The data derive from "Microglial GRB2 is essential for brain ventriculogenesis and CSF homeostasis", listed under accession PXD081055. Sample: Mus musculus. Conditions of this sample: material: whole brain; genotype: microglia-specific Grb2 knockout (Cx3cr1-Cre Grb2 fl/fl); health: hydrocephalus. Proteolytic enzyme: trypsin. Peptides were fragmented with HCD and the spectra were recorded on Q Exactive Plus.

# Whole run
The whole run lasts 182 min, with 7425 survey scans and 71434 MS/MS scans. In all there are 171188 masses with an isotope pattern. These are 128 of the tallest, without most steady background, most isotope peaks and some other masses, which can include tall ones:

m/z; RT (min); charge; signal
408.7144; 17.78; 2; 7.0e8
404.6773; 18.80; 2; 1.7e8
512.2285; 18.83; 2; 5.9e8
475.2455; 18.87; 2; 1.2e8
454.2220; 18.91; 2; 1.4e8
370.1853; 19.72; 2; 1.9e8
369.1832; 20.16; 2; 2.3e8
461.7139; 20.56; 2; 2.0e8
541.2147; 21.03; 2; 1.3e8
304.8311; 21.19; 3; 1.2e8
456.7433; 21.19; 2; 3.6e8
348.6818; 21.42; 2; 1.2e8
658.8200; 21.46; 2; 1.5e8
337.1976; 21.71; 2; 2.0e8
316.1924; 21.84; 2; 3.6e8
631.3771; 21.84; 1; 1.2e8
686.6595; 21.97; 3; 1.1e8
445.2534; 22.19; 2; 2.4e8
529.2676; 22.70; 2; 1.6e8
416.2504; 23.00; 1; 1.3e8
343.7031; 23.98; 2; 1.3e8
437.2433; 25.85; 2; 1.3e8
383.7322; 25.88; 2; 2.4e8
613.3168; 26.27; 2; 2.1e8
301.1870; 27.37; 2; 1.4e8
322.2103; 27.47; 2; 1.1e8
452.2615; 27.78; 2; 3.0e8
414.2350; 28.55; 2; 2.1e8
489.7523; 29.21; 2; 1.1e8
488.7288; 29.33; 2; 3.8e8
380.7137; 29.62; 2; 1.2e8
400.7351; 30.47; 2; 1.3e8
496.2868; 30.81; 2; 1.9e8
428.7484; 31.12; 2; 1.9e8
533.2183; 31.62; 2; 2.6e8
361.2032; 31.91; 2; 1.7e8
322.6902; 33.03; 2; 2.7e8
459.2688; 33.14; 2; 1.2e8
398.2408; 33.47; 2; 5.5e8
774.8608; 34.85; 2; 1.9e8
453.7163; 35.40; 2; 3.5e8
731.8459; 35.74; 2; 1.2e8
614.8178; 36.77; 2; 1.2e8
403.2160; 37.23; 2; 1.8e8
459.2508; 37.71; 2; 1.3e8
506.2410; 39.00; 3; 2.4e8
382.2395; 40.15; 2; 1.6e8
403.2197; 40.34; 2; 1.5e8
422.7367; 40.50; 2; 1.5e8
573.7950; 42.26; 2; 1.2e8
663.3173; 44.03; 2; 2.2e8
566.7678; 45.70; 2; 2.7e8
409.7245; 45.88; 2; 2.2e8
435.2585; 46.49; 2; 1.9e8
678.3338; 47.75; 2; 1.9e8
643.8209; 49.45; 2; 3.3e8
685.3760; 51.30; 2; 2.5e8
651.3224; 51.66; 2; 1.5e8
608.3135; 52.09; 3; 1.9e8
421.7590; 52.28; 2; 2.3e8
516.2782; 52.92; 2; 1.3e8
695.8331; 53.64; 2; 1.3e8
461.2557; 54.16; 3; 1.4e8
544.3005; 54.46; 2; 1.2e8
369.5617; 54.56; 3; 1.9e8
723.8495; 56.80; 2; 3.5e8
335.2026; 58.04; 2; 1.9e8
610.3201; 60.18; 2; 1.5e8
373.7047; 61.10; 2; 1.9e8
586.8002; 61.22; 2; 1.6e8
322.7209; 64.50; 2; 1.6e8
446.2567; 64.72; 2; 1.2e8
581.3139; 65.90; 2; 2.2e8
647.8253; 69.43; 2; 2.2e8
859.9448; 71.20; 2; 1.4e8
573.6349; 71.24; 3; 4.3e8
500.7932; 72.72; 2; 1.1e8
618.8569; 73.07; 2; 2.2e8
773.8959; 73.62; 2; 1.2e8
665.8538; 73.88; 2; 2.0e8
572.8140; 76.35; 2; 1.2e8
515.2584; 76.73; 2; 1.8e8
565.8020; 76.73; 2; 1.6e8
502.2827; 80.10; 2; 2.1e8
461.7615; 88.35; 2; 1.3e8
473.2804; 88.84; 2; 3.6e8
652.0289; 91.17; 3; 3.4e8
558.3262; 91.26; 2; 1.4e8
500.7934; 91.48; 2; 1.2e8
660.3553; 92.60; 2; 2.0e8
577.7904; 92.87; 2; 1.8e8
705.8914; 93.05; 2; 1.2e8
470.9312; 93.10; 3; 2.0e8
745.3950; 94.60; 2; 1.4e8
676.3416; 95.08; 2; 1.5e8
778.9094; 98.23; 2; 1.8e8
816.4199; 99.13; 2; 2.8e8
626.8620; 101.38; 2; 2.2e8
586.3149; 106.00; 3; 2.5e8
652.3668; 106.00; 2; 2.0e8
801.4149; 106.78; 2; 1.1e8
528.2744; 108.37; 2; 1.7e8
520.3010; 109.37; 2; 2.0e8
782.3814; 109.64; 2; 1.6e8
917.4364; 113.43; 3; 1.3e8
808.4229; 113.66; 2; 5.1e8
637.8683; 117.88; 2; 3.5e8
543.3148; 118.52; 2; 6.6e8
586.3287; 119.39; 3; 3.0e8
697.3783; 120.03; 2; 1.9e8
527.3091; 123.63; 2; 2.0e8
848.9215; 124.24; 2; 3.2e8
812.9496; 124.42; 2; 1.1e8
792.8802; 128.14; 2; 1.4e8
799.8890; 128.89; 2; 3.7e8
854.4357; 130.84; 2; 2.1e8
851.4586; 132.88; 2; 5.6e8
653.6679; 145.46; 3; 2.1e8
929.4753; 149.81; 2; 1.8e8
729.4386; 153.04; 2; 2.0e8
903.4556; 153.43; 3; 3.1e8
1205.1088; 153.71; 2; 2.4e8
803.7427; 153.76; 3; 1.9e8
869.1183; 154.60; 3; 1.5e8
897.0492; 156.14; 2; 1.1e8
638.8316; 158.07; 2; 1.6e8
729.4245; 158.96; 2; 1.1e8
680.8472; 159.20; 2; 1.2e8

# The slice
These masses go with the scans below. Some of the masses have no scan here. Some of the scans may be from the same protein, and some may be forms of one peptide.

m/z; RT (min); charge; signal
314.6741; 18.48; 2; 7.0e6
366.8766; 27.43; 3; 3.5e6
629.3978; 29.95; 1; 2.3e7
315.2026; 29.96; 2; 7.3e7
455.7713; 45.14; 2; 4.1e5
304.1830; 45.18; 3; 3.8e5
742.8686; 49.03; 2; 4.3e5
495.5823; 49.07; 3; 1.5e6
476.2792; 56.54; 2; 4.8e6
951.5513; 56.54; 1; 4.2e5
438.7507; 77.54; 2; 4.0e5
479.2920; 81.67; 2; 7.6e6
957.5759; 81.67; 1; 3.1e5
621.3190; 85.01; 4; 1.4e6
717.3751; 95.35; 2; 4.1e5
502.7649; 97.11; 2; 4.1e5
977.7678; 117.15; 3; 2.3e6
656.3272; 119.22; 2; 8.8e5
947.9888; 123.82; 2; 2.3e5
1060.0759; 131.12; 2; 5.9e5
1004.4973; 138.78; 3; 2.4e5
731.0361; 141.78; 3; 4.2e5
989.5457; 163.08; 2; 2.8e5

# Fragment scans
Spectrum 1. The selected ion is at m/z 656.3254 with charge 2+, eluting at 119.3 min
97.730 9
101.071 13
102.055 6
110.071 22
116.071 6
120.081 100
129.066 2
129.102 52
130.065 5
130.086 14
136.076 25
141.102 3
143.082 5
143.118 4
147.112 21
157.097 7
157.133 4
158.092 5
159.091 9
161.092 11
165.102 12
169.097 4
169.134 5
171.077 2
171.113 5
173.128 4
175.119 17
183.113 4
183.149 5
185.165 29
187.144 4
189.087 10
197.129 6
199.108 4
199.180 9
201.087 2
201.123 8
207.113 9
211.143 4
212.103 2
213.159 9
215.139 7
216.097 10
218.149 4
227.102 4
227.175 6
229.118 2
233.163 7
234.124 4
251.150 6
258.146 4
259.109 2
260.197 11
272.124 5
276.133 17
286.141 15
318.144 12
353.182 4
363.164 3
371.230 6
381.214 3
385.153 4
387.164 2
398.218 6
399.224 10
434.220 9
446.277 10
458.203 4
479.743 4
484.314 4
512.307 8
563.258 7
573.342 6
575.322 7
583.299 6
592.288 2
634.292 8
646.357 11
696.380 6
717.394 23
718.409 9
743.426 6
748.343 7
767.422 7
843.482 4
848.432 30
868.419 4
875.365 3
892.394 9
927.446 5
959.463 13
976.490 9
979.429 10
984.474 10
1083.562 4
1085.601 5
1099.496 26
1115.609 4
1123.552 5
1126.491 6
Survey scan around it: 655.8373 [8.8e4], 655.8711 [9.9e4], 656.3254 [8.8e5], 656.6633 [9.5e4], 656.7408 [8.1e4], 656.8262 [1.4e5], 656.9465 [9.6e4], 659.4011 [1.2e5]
Putative IDs:
* TSFQMAAEWLK [confident, 99%]
Peak assignments: imm(Q) 101.071, imm(E) 102.055, imm(F) 120.081, y1-H2O 129.102, y1-NH3 130.086, y1 147.112, imm(W) 159.091, a2 161.092, b2-H2O 171.077, b2 189.087, y2 260.197, internal AAE 272.124, b3-H2O 318.144, internal SFQ 363.164, internal AEW 387.164, y3 446.277, internal AAEW 458.203, y8-H2O++ 479.743, y4 575.322, y5 646.357, y6 717.394, y7 848.432, y8-NH3 959.463, y8 976.490, y9 1123.552

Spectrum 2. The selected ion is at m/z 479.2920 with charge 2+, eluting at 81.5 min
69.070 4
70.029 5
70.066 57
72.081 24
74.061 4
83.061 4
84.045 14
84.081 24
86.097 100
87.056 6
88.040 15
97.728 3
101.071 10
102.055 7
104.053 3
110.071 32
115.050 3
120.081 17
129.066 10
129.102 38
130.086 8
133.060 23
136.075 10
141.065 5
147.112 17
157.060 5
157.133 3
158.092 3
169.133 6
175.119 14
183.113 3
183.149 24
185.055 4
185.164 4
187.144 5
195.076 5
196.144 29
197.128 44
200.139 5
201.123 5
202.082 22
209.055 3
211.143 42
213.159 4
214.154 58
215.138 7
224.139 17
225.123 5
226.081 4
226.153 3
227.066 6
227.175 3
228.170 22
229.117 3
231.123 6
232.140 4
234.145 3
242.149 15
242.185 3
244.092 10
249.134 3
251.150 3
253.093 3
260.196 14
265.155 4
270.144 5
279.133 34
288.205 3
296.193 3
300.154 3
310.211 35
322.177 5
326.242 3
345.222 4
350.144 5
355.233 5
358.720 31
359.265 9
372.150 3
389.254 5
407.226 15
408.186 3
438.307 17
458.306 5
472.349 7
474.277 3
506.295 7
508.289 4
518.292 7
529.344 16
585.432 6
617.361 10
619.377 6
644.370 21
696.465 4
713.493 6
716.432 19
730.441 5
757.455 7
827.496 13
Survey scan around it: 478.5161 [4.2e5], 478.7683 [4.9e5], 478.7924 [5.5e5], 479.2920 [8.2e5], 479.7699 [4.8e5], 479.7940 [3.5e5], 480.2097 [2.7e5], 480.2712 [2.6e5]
Putative IDs:
* DQQLLVLK with an M+1 precursor [fairly confident, 85%]
* NLLVETIR [doubtful, 10%]
More than one peptide fits the precursor and some of the fragments.
Peak assignments for the first candidate: imm(V) 72.081, imm(Q-NH3) 84.045, imm(K-NH3) 84.081, imm(L/I) 86.097, a1 88.040, imm(Q) 101.071, y1-H2O 129.102, y1-NH3 130.086, y1 147.112, b2-H2O 226.081, b2-NH3 227.066, y2-H2O 242.185, b2 244.092, y2 260.196, y3 359.265, b3 372.150, y4 472.349, y5 585.432, y6-NH3 696.465, y6 713.493
Probable co-eluting peptide: KHLEINPDHPIVETLR, 4+, precursor 478.52. Ions: y1 175.119, y2 288.205, b4 508.289, y4 518.292, y5 617.361, y6 730.441, y7 827.496

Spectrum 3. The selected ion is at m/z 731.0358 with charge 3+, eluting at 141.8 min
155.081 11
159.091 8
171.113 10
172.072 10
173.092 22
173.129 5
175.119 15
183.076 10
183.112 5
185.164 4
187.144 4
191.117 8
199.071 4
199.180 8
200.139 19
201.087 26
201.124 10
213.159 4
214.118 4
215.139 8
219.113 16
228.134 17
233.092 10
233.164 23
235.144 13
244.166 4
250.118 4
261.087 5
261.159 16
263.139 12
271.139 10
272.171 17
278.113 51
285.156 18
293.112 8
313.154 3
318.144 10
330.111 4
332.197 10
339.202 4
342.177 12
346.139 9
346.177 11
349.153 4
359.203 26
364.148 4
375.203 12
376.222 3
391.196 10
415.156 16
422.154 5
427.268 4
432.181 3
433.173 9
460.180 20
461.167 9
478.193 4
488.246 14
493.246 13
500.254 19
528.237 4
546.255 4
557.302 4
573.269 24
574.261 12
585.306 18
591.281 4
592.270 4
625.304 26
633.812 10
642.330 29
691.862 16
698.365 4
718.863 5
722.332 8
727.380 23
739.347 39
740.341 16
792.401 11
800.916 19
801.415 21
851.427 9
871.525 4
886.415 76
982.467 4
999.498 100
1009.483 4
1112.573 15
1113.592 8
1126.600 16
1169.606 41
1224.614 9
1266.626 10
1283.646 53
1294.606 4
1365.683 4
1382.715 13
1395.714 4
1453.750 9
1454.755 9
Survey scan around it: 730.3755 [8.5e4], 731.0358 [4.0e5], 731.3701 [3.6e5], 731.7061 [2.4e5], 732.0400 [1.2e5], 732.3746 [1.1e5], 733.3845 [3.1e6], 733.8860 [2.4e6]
Putative IDs:
* EAYNLFAVNGILFNHESPR [confident, 99%]
Peak assignments: internal AV 171.113, internal NG 172.072, a2 173.092, y1 175.119, b2-H2O 183.076, internal FA-CO 191.117, internal NL-CO 200.139, b2 201.087, internal VN 214.118, internal FA 219.113, internal NL 228.134, internal LF-CO 233.164, internal YN-CO 250.118, internal LF 261.159, internal VNG 271.139, y2 272.171, internal YN 278.113, internal AVN 285.156, y5++ 313.154, internal LFA 332.197, y3-NH3 342.177, b3-H2O 346.139, internal AYN 349.153, y3 359.203, b3 364.148, internal NLF 375.203, internal YNL 391.196, b4-H2O 460.180, b4-NH3 461.167, b4 478.193, y4 488.246, y8++ 500.254, b5-H2O 573.269, y10++ 585.306, b5 591.281, y5 625.304, y11-NH3++ 633.812, y11++ 642.330, y12++ 691.862, y13-NH3++ 718.863, y13++ 727.380, y6 739.347, y14-NH3++ 792.401, y14++ 800.916, y14++ M+1 801.415, y7 886.415, y8-NH3 982.467, y8 999.498, y9 1112.573, y10 1169.606, y11-NH3 1266.626, y11 1283.646, y12-NH3 1365.683, y12 1382.715, y13 1453.750, y13 M+1 1454.755

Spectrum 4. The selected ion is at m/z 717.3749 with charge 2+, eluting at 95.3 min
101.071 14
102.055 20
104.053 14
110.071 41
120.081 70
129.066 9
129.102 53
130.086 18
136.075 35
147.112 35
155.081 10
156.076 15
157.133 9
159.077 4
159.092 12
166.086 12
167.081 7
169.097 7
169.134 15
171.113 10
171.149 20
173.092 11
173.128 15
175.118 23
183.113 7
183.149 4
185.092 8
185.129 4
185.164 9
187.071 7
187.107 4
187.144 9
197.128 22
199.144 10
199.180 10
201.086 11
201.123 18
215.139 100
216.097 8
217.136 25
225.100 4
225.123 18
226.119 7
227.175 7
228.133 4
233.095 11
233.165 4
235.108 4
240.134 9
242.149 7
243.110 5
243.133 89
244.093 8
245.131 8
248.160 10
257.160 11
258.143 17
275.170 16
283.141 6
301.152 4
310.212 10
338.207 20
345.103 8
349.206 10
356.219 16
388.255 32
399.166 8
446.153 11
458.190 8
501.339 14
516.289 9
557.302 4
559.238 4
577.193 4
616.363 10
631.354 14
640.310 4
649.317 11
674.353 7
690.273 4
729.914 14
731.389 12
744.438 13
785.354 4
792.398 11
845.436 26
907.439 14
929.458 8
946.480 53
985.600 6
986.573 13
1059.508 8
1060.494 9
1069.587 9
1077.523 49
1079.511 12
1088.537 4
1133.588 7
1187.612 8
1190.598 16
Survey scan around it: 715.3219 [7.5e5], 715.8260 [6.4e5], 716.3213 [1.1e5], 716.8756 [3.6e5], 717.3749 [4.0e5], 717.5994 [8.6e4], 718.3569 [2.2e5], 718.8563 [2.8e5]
Putative IDs:
* ELIMTNDDILQK with an M+1 precursor [fairly confident, 90%]
Peak assignments: imm(Q) 101.071, a1 102.055, imm(M) 104.053, y1-H2O 129.102, y1-NH3 130.086, y1 147.112, internal LI-CO 199.180, a2 215.139, internal TN 216.097, internal IM-CO 217.136, b2-H2O 225.123, internal LI 227.175, internal MT 233.095, internal LQ 242.149, b2 243.133, internal IM 245.131, y2-H2O 257.160, y2-NH3 258.143, y2 275.170, b3-H2O 338.207, internal NDD 345.103, b3 356.219, y3 388.255, internal TNDD 446.153, internal NDDI 458.190, y4 501.339, y5 616.363, y6 731.389, y7 845.436, y8-NH3 929.458, y8 946.480, y9-H2O 1059.508, y9-NH3 1060.494, y9 1077.523, y10 1190.598

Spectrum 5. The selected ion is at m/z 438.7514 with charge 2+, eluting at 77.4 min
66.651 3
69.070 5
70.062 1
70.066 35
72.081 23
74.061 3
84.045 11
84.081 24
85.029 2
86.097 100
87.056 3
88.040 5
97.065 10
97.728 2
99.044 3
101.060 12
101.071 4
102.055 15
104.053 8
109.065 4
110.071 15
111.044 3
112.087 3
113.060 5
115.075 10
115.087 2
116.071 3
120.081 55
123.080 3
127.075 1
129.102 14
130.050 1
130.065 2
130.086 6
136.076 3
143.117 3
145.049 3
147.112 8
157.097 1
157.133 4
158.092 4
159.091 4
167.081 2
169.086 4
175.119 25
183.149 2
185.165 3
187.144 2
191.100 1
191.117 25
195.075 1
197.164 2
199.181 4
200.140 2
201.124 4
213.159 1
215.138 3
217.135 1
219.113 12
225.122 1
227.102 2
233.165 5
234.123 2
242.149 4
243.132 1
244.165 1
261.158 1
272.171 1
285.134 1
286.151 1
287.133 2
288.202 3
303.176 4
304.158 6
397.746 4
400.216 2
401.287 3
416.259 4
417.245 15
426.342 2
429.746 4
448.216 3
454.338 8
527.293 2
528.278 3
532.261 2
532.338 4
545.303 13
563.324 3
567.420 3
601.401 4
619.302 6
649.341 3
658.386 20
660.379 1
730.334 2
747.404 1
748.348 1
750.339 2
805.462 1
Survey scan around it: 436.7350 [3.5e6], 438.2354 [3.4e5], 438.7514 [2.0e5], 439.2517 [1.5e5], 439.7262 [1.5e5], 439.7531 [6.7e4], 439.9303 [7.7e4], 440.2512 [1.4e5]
Putative IDs:
* AFLQLER [confident, 99%]
Peak assignments: imm(E-H2O) 84.045, imm(L/I) 86.097, imm(Q) 101.071, imm(E) 102.055, imm(R-NH3) 112.087, imm(F) 120.081, y1-NH3 158.092, y1 175.119, a2 191.117, internal LE-CO 215.138, b2 219.113, internal LE-H2O 225.122, internal FL-CO 233.165, internal LQ 242.149, internal LE 243.132, internal FL 261.158, y2-H2O 286.151, y2-NH3 287.133, y2 304.158, y3-NH3 400.216, y3 417.245, p-H2O++ 429.746, y4-H2O 527.293, y4-NH3 528.278, y4 545.303, y5 658.386, y6 805.462

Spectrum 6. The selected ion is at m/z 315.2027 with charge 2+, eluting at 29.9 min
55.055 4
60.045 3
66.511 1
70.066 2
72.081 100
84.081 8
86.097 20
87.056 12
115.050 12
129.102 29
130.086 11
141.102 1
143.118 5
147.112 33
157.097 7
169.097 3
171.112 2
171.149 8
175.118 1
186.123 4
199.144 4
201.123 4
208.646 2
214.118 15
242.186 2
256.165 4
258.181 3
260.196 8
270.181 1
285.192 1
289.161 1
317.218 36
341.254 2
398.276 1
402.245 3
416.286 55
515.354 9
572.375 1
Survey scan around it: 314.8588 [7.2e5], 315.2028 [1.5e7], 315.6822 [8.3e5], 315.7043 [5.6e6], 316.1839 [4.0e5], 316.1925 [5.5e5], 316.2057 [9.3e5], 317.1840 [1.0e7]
Putative IDs:
* GGVVGIK [confident, 99%]
Peak assignments: imm(V) 72.081, imm(K-NH3) 84.081, imm(L/I) 86.097, a2 87.056, b2 115.050, y1-H2O 129.102, y1-NH3 130.086, internal GI-CO 143.118, y1 147.112, internal GV 157.097, internal GI 171.112, internal VV-CO 171.149, a3 186.123, internal VV 199.144, y4++ 208.646, b3 214.118, y2-H2O 242.186, internal GVV 256.165, y5++ 258.181, y2 260.196, internal VGI 270.181, y3 317.218, y4-H2O 398.276, y4 416.286, y5 515.354, y6 572.375

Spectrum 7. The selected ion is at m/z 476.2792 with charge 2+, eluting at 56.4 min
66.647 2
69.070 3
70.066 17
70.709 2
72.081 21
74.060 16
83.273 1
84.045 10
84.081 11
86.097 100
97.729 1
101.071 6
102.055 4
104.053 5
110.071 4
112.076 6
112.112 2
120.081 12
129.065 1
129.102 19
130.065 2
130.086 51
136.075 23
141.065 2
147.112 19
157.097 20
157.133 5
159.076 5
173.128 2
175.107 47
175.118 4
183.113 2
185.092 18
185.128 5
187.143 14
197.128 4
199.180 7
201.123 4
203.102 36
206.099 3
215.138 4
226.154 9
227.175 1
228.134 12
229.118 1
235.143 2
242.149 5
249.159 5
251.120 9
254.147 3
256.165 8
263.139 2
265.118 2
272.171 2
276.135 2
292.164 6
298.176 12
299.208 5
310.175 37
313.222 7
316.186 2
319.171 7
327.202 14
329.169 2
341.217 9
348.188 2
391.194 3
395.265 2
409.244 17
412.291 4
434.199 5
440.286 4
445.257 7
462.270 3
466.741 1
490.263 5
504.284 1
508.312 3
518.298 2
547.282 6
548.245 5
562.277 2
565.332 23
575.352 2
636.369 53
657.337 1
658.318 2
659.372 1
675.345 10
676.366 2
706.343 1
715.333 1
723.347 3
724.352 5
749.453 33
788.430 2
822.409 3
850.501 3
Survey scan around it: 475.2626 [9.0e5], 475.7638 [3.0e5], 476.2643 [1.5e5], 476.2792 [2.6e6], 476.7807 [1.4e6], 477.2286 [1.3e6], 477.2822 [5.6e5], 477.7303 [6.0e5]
Putative IDs:
* TITLNVYK [confident, 98%]
Peak assignments: imm(V) 72.081, a1 74.060, imm(K-NH3) 84.081, imm(L/I) 86.097, y1-H2O 129.102, y1-NH3 130.086, imm(Y) 136.075, y1 147.112, a2 187.143, b2-H2O 197.128, b2 215.138, internal LN 228.134, internal VY-CO 235.143, internal VY 263.139, y2-H2O 292.164, b3-H2O 298.176, y2 310.175, b3 316.186, internal LNV 327.202, y3 409.244, internal LNVY 490.263, y5 636.369, y7 850.501
Probable co-eluting peptide: MFQIDSGR, 2+, precursor 477.23. Ions: y1 175.118, y3 319.171, y4 434.199, y5 547.282, y6 675.345, y7 822.409

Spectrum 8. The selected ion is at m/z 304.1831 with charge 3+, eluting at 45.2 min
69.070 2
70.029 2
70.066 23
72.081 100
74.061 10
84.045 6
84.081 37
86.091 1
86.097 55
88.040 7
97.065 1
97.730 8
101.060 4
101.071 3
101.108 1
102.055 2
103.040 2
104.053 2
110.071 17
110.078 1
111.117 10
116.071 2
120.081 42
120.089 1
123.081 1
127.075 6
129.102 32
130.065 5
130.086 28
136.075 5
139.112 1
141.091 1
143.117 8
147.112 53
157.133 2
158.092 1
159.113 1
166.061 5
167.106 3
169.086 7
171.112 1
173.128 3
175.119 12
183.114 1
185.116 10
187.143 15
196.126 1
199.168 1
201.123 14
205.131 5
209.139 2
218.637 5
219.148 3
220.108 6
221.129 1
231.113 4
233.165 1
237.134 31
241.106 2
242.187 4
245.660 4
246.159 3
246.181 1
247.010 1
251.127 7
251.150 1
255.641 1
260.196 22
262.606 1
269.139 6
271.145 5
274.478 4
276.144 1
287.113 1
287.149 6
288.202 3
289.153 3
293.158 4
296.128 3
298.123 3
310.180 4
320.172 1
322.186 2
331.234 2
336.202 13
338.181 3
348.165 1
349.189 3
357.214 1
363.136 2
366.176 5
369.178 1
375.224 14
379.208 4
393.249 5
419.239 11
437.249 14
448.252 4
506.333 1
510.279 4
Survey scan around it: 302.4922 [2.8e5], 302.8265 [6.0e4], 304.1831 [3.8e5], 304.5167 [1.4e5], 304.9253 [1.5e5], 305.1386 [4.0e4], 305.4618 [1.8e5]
Putative IDs:
* VHVTVDLK [confident, 98%]
Peak assignments: imm(V) 72.081, y1++ 74.061, imm(K-NH3) 84.081, imm(L/I) 86.097, imm(D) 88.040, imm(K) 101.108, imm(H) 110.071, y1-H2O 129.102, y1-NH3 130.086, y1 147.112, internal VT-CO 173.128, internal VT-H2O 183.114, internal VT 201.123, a2 209.139, b2 237.134, y2-H2O 242.187, y2 260.196, internal HVT-H2O 320.172, b3 336.202, internal HVT 338.181, y3-H2O 357.214, y3 375.224, b4-H2O 419.239, b4 437.249

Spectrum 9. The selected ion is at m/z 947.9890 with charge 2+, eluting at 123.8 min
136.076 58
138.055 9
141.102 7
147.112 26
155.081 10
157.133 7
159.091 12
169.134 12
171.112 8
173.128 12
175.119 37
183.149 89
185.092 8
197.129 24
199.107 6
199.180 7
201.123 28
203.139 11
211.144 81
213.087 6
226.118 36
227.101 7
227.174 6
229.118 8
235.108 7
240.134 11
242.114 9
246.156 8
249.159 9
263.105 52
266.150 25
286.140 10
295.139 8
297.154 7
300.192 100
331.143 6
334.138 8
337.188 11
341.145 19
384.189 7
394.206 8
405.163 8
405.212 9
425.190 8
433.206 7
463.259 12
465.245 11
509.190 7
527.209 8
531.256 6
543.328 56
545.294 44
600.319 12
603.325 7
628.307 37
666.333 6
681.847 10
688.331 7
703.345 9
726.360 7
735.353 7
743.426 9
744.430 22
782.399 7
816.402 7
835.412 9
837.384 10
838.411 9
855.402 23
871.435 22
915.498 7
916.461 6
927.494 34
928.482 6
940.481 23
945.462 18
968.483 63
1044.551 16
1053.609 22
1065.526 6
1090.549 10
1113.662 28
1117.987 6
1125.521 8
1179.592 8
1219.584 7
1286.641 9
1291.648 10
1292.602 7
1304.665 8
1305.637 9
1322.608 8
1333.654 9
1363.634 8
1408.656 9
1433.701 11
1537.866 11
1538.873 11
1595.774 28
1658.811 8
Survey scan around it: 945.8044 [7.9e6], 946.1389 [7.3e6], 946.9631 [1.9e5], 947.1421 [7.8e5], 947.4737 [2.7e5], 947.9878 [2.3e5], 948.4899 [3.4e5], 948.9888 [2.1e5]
Putative IDs:
* WHTLTSELPPAAGAYPLA [confident, 99%]
Peak assignments: imm(Y) 136.076, imm(W) 159.091, y2 203.139, internal PAA 240.134, internal PPA 266.150, internal PAAG 297.154, y3 300.192, internal PPAA 337.188, internal PPAAG 394.206, b3 425.190, y4 463.259, internal PPAAGA 465.245, internal PAAGAY 531.256, b6 726.360, b7-H2O 837.384, b7 855.402, y10 927.494, b8 968.483, b9 1065.526, b12-H2O 1286.641, b12 1304.665, b15 1595.774

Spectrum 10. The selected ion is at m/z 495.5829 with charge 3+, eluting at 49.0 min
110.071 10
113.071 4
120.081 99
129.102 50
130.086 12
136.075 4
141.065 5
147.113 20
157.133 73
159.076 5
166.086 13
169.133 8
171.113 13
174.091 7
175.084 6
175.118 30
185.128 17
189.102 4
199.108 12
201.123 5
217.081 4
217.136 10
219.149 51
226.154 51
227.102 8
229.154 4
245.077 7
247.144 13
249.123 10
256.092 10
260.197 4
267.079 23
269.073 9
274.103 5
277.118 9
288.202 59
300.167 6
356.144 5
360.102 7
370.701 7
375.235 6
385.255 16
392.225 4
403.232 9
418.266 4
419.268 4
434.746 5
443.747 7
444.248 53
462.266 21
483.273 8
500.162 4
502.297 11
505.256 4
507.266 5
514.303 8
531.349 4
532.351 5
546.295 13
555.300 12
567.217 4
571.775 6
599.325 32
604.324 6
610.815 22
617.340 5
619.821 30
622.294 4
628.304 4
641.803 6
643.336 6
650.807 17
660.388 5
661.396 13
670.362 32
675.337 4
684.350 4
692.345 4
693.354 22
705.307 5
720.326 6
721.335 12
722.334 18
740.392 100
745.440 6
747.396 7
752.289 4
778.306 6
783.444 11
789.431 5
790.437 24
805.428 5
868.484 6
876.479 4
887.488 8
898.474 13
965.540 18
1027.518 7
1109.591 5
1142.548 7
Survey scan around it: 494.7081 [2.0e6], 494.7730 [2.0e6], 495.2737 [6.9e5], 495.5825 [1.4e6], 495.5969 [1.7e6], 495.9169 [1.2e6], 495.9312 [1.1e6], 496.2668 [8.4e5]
Putative IDs:
* AIGTDEDLAHSSIR [confident, 99%]
Peak assignments: imm(H) 110.071, a2 157.133, y1 175.118, b2 185.128, internal GTD-H2O 256.092, internal GTD 274.103, y2 288.202, y5++ 300.167, internal DED 360.102, y3 375.235, y7++ 392.225, y4 462.266, y9-H2O++ 505.256, y10++ 571.775, y5 599.325, y11++ 622.294, y12-H2O++ 641.803, y12++ 650.807, y6 670.362, y7 783.444, y8 898.474, y9 1027.518, y10 1142.548
Probable co-eluting peptide: VFEGSPKPEEPLR, 3+, precursor 495.60. Ions: b2 247.144, y3 385.255, y5 643.336, y6 740.392, y7 868.484, y8 965.540, y10 1109.591

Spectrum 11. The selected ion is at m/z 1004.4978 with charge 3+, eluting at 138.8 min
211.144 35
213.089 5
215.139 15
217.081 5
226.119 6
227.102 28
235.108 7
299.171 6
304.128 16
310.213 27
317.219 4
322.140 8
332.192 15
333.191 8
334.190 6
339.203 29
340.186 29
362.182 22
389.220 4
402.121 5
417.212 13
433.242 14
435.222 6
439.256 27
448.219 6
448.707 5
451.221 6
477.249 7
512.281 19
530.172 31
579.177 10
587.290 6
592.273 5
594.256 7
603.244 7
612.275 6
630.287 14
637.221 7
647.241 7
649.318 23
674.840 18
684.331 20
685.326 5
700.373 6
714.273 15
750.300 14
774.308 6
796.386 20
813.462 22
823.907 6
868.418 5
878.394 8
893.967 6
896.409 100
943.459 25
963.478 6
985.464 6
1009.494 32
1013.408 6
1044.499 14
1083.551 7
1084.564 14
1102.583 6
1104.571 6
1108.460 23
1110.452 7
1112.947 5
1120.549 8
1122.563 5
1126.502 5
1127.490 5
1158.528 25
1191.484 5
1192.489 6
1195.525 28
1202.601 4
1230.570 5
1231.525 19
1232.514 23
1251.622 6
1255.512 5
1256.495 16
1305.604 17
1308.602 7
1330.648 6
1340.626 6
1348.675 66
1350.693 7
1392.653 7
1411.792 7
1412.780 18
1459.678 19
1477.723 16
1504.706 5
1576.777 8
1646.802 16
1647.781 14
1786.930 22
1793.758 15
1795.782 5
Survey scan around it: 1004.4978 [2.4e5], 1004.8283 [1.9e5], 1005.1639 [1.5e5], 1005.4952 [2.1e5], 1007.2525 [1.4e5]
Putative IDs:
* YASIC[Trioxidation]QQNGIVPIVEPEILPDGDHDLK [fairly confident, 85%]
Peak assignments: b2 235.108, b3-H2O 304.128, internal IVP 310.213, b3 322.140, internal PEI 340.186, b4-H2O 417.212, b4 435.222, internal PIVE 439.256, y8++ 448.707, y4 512.281, internal PDGDHD 637.221, y12++ 674.840, y6 684.331, b6 714.273, y8-H2O 878.394, y16++ 893.967, y8 896.409, y9 1009.494, b9 1013.408, y10-H2O 1104.571, b10-H2O 1108.460, y10 1122.563, y11 1251.622, y12-H2O 1330.648, y12 1348.675, y13 1477.723, y14 1576.777, y16 1786.930

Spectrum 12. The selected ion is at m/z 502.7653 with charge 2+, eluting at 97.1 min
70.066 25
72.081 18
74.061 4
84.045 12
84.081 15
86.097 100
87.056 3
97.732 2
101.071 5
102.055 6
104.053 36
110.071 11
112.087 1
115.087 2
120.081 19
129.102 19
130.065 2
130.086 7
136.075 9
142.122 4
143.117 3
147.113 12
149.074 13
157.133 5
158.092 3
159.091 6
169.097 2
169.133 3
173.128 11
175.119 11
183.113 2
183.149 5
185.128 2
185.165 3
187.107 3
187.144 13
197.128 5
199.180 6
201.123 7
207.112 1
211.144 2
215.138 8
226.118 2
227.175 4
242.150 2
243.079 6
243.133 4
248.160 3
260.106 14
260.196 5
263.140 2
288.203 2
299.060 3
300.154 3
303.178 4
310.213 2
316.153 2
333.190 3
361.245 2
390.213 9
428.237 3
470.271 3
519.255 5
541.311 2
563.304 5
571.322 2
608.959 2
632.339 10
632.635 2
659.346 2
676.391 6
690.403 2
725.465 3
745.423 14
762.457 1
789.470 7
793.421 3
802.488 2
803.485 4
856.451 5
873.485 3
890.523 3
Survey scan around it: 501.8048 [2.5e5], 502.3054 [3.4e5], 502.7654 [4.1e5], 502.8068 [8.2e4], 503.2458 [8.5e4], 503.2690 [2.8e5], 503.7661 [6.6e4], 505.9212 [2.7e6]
Putative IDs:
* MQILEGWK [confident, 99%]
Peak assignments: imm(E-H2O) 84.045, imm(K-NH3) 84.081, imm(L/I) 86.097, imm(Q) 101.071, imm(E) 102.055, imm(M) 104.053, y1-H2O 129.102, y1-NH3 130.086, y1 147.113, imm(W) 159.091, b2-NH3 243.079, b2 260.106, internal LEG 300.154, y2 333.190, y3 390.213, y7-H2O++ 428.237, y4 519.255, y5 632.339, y6 745.423, y7-NH3 856.451, y7 873.485

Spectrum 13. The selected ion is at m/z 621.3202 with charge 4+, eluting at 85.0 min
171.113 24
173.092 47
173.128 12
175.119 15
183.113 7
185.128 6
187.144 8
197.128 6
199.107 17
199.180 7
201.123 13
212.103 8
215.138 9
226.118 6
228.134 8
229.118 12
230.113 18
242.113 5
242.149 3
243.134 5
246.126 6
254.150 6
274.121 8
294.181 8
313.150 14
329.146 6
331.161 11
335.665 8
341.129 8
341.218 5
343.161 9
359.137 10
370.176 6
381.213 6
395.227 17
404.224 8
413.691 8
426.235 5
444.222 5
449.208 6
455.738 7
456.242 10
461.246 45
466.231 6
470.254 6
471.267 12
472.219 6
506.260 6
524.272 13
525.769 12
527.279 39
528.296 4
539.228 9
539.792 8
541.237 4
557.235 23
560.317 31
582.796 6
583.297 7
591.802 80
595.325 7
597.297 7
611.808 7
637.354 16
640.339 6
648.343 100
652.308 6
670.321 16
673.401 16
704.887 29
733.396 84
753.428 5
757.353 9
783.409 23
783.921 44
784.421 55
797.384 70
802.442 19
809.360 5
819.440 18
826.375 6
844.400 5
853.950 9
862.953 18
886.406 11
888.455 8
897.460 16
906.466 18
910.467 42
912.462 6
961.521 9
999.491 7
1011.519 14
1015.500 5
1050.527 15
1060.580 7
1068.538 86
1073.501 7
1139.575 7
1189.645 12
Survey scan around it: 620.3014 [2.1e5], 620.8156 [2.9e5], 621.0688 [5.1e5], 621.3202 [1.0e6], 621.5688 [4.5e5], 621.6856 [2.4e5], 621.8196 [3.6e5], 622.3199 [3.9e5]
Putative IDs:
* Q[Deamidated]DQVC[Carbamidomethyl]IARLRTAGTIC[Carbamidomethyl]LETFK with an M+1 precursor [tentative, 60%]
* QDQ[Deamidated]VC[Carbamidomethyl]IARLRTAGTIC[Carbamidomethyl]LETFK with an M+1 precursor [doubtful, 25%]
Peak assignments for the first candidate: internal TAG-H2O 212.103, internal TAG 230.113, y2 294.181, internal TAGT 331.161, internal DQV 343.161, y3 395.227, y7++ 455.738, y7++ M+1 456.242, y8++ 506.260, y4 524.272, y9-H2O++ 525.769, y11-H2O++ 611.808, y5 637.354, y6 797.384, y7 910.467, y8 1011.519, y9-H2O 1050.527, y9 1068.538, y10 1139.575
Probable co-eluting peptide: PTPTC[Carbamidomethyl]ISSATGLIENRPQSPAAGR, 4+, precursor 621.07. Ions: y1 175.119, b2 199.107, y5 471.267, b5 557.235, b6 670.321, b7 757.353, y8 783.409

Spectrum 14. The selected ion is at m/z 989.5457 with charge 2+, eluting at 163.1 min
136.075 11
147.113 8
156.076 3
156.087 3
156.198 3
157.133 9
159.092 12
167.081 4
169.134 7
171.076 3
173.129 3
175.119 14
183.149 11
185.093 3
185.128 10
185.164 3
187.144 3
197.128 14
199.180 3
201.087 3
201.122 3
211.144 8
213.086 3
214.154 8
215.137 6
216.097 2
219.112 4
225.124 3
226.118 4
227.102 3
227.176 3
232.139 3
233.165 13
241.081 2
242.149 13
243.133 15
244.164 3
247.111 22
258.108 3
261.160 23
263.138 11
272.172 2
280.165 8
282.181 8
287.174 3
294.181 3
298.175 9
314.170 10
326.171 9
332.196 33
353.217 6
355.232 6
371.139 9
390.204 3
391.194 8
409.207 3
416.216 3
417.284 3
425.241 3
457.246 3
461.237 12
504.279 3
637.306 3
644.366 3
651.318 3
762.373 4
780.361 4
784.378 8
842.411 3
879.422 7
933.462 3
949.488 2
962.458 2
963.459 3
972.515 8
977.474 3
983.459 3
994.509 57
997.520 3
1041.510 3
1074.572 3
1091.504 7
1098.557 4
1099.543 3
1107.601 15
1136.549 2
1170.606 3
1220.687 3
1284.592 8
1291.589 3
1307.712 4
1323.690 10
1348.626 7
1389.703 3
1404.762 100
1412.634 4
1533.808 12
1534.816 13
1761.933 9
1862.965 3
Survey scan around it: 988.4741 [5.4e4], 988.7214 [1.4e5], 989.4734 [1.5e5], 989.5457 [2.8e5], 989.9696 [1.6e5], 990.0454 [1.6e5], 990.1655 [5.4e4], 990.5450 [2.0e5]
Putative IDs:
* LFALEPSLLPLFQYNGR [confident, 99%]
Peak assignments: imm(Y) 136.075, y1 175.119, y2 232.139, a2 233.165, b2 261.160, internal PSL-H2O 280.165, internal PSL 298.175, internal ALE 314.170, b3 332.196, internal FALE 461.237, y5 637.306, y6 784.378, y8 994.509, y9 1107.601, y10 1220.687, y11 1307.712, y12 1404.762, y13 1533.808, y13 M+1 1534.816

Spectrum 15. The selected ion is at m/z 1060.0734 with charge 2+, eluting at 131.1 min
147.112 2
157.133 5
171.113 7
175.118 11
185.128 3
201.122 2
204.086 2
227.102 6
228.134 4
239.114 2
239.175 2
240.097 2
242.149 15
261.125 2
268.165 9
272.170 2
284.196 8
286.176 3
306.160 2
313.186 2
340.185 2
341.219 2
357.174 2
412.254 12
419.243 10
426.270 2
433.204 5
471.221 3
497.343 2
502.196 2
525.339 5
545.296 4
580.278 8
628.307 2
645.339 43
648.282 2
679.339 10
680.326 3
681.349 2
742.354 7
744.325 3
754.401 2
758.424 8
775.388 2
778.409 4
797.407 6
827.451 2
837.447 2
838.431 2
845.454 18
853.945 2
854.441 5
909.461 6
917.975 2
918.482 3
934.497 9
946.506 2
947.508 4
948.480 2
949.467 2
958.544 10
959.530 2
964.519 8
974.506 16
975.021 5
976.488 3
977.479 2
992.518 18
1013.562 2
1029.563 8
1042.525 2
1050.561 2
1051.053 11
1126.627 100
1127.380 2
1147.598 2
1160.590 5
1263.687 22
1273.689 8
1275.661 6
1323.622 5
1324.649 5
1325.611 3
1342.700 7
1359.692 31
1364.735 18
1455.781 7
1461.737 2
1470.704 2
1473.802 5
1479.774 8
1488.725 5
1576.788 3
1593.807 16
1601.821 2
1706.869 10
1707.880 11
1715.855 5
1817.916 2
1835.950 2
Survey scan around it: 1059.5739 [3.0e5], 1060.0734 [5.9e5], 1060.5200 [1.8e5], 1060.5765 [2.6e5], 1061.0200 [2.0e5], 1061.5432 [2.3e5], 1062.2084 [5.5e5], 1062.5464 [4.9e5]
Putative IDs: no peptide assigned

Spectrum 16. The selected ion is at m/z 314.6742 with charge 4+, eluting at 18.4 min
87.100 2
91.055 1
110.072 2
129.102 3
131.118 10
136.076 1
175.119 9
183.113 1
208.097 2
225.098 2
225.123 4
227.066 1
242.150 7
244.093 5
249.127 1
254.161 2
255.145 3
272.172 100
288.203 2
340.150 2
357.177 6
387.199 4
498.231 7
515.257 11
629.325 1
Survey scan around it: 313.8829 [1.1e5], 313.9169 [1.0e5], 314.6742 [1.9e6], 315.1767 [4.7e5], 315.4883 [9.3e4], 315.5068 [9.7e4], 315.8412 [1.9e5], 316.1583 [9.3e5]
Putative IDs:
* QQ[Deamidated]VASLIGADPR [tentative, 45%]
* Q[Deamidated]QVASLIGADPR [doubtful, 10%]
* QQVASLIGADPR with an M+1 precursor [doubtful, 10%]
A deamidated peptide is hard to tell from a heavier isotope of the unmodified one.
Peak assignments for the first candidate: y1 175.119, internal IGA 242.150, internal GAD 244.093, y5-H2O++ 249.127, y2-H2O 254.161, y2-NH3 255.145, y2 272.172, b3-NH3 340.150, b3 357.177, y3 387.199, y5-NH3 498.231, y5 515.257

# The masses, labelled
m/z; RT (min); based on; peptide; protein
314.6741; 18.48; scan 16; QQ[Deamidated]VASLIGADPR (only a guess); Nfs1, if the peptide is right
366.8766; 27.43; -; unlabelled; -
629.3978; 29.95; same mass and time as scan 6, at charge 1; GGVVGIK; Aldoa
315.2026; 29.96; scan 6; GGVVGIK; Aldoa
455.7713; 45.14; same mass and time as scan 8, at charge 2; VHVTVDLK; Gmds
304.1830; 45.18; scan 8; VHVTVDLK; Gmds
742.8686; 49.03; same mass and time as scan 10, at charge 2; AIGTDEDLAHSSIR; Nfs1
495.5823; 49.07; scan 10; AIGTDEDLAHSSIR; Nfs1
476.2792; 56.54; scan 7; TITLNVYK; Clec16a (or a close relative)
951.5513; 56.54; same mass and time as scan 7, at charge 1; TITLNVYK; Clec16a (or a close relative)
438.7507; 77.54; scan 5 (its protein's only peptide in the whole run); AFLQLER; Tspyl4 (rests on one peptide)
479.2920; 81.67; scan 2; DQQLLVLK with an M+1 precursor; -
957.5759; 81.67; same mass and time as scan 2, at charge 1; DQQLLVLK with an M+1 precursor; -
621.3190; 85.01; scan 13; Q[Deamidated]DQVC[Carbamidomethyl]IARLRTAGTIC[Carbamidomethyl]LETFK with an M+1 precursor (uncertain); Gspt1 (or a close relative)
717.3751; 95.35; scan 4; ELIMTNDDILQK with an M+1 precursor; -
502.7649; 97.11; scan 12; MQILEGWK; Nqo1
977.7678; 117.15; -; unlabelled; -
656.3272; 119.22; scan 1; TSFQMAAEWLK; Xpo5
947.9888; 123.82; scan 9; WHTLTSELPPAAGAYPLA; Doc2a
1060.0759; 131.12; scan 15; unlabelled; -
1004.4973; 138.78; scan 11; YASIC[Trioxidation]QQNGIVPIVEPEILPDGDHDLK; Aldoa (or a close relative)
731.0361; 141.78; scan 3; EAYNLFAVNGILFNHESPR; Gmds
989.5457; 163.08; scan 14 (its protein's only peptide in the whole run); LFALEPSLLPLFQYNGR; Ngb (rests on one peptide)

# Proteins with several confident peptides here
- Scans 3 and 8: 2 peptides of GDP-mannose 4,6 dehydratase (Gmds, Q8K0C9). These scans cover residues 195-213 and 315-322 of its 372 residues.
- Scans 6 and 11: 2 peptides of Fructose-bisphosphate aldolase A (Aldoa, P05064). These scans cover residues 102-108 and 174-200 of its 364 residues. 1 of the peptides could also come from a close relative.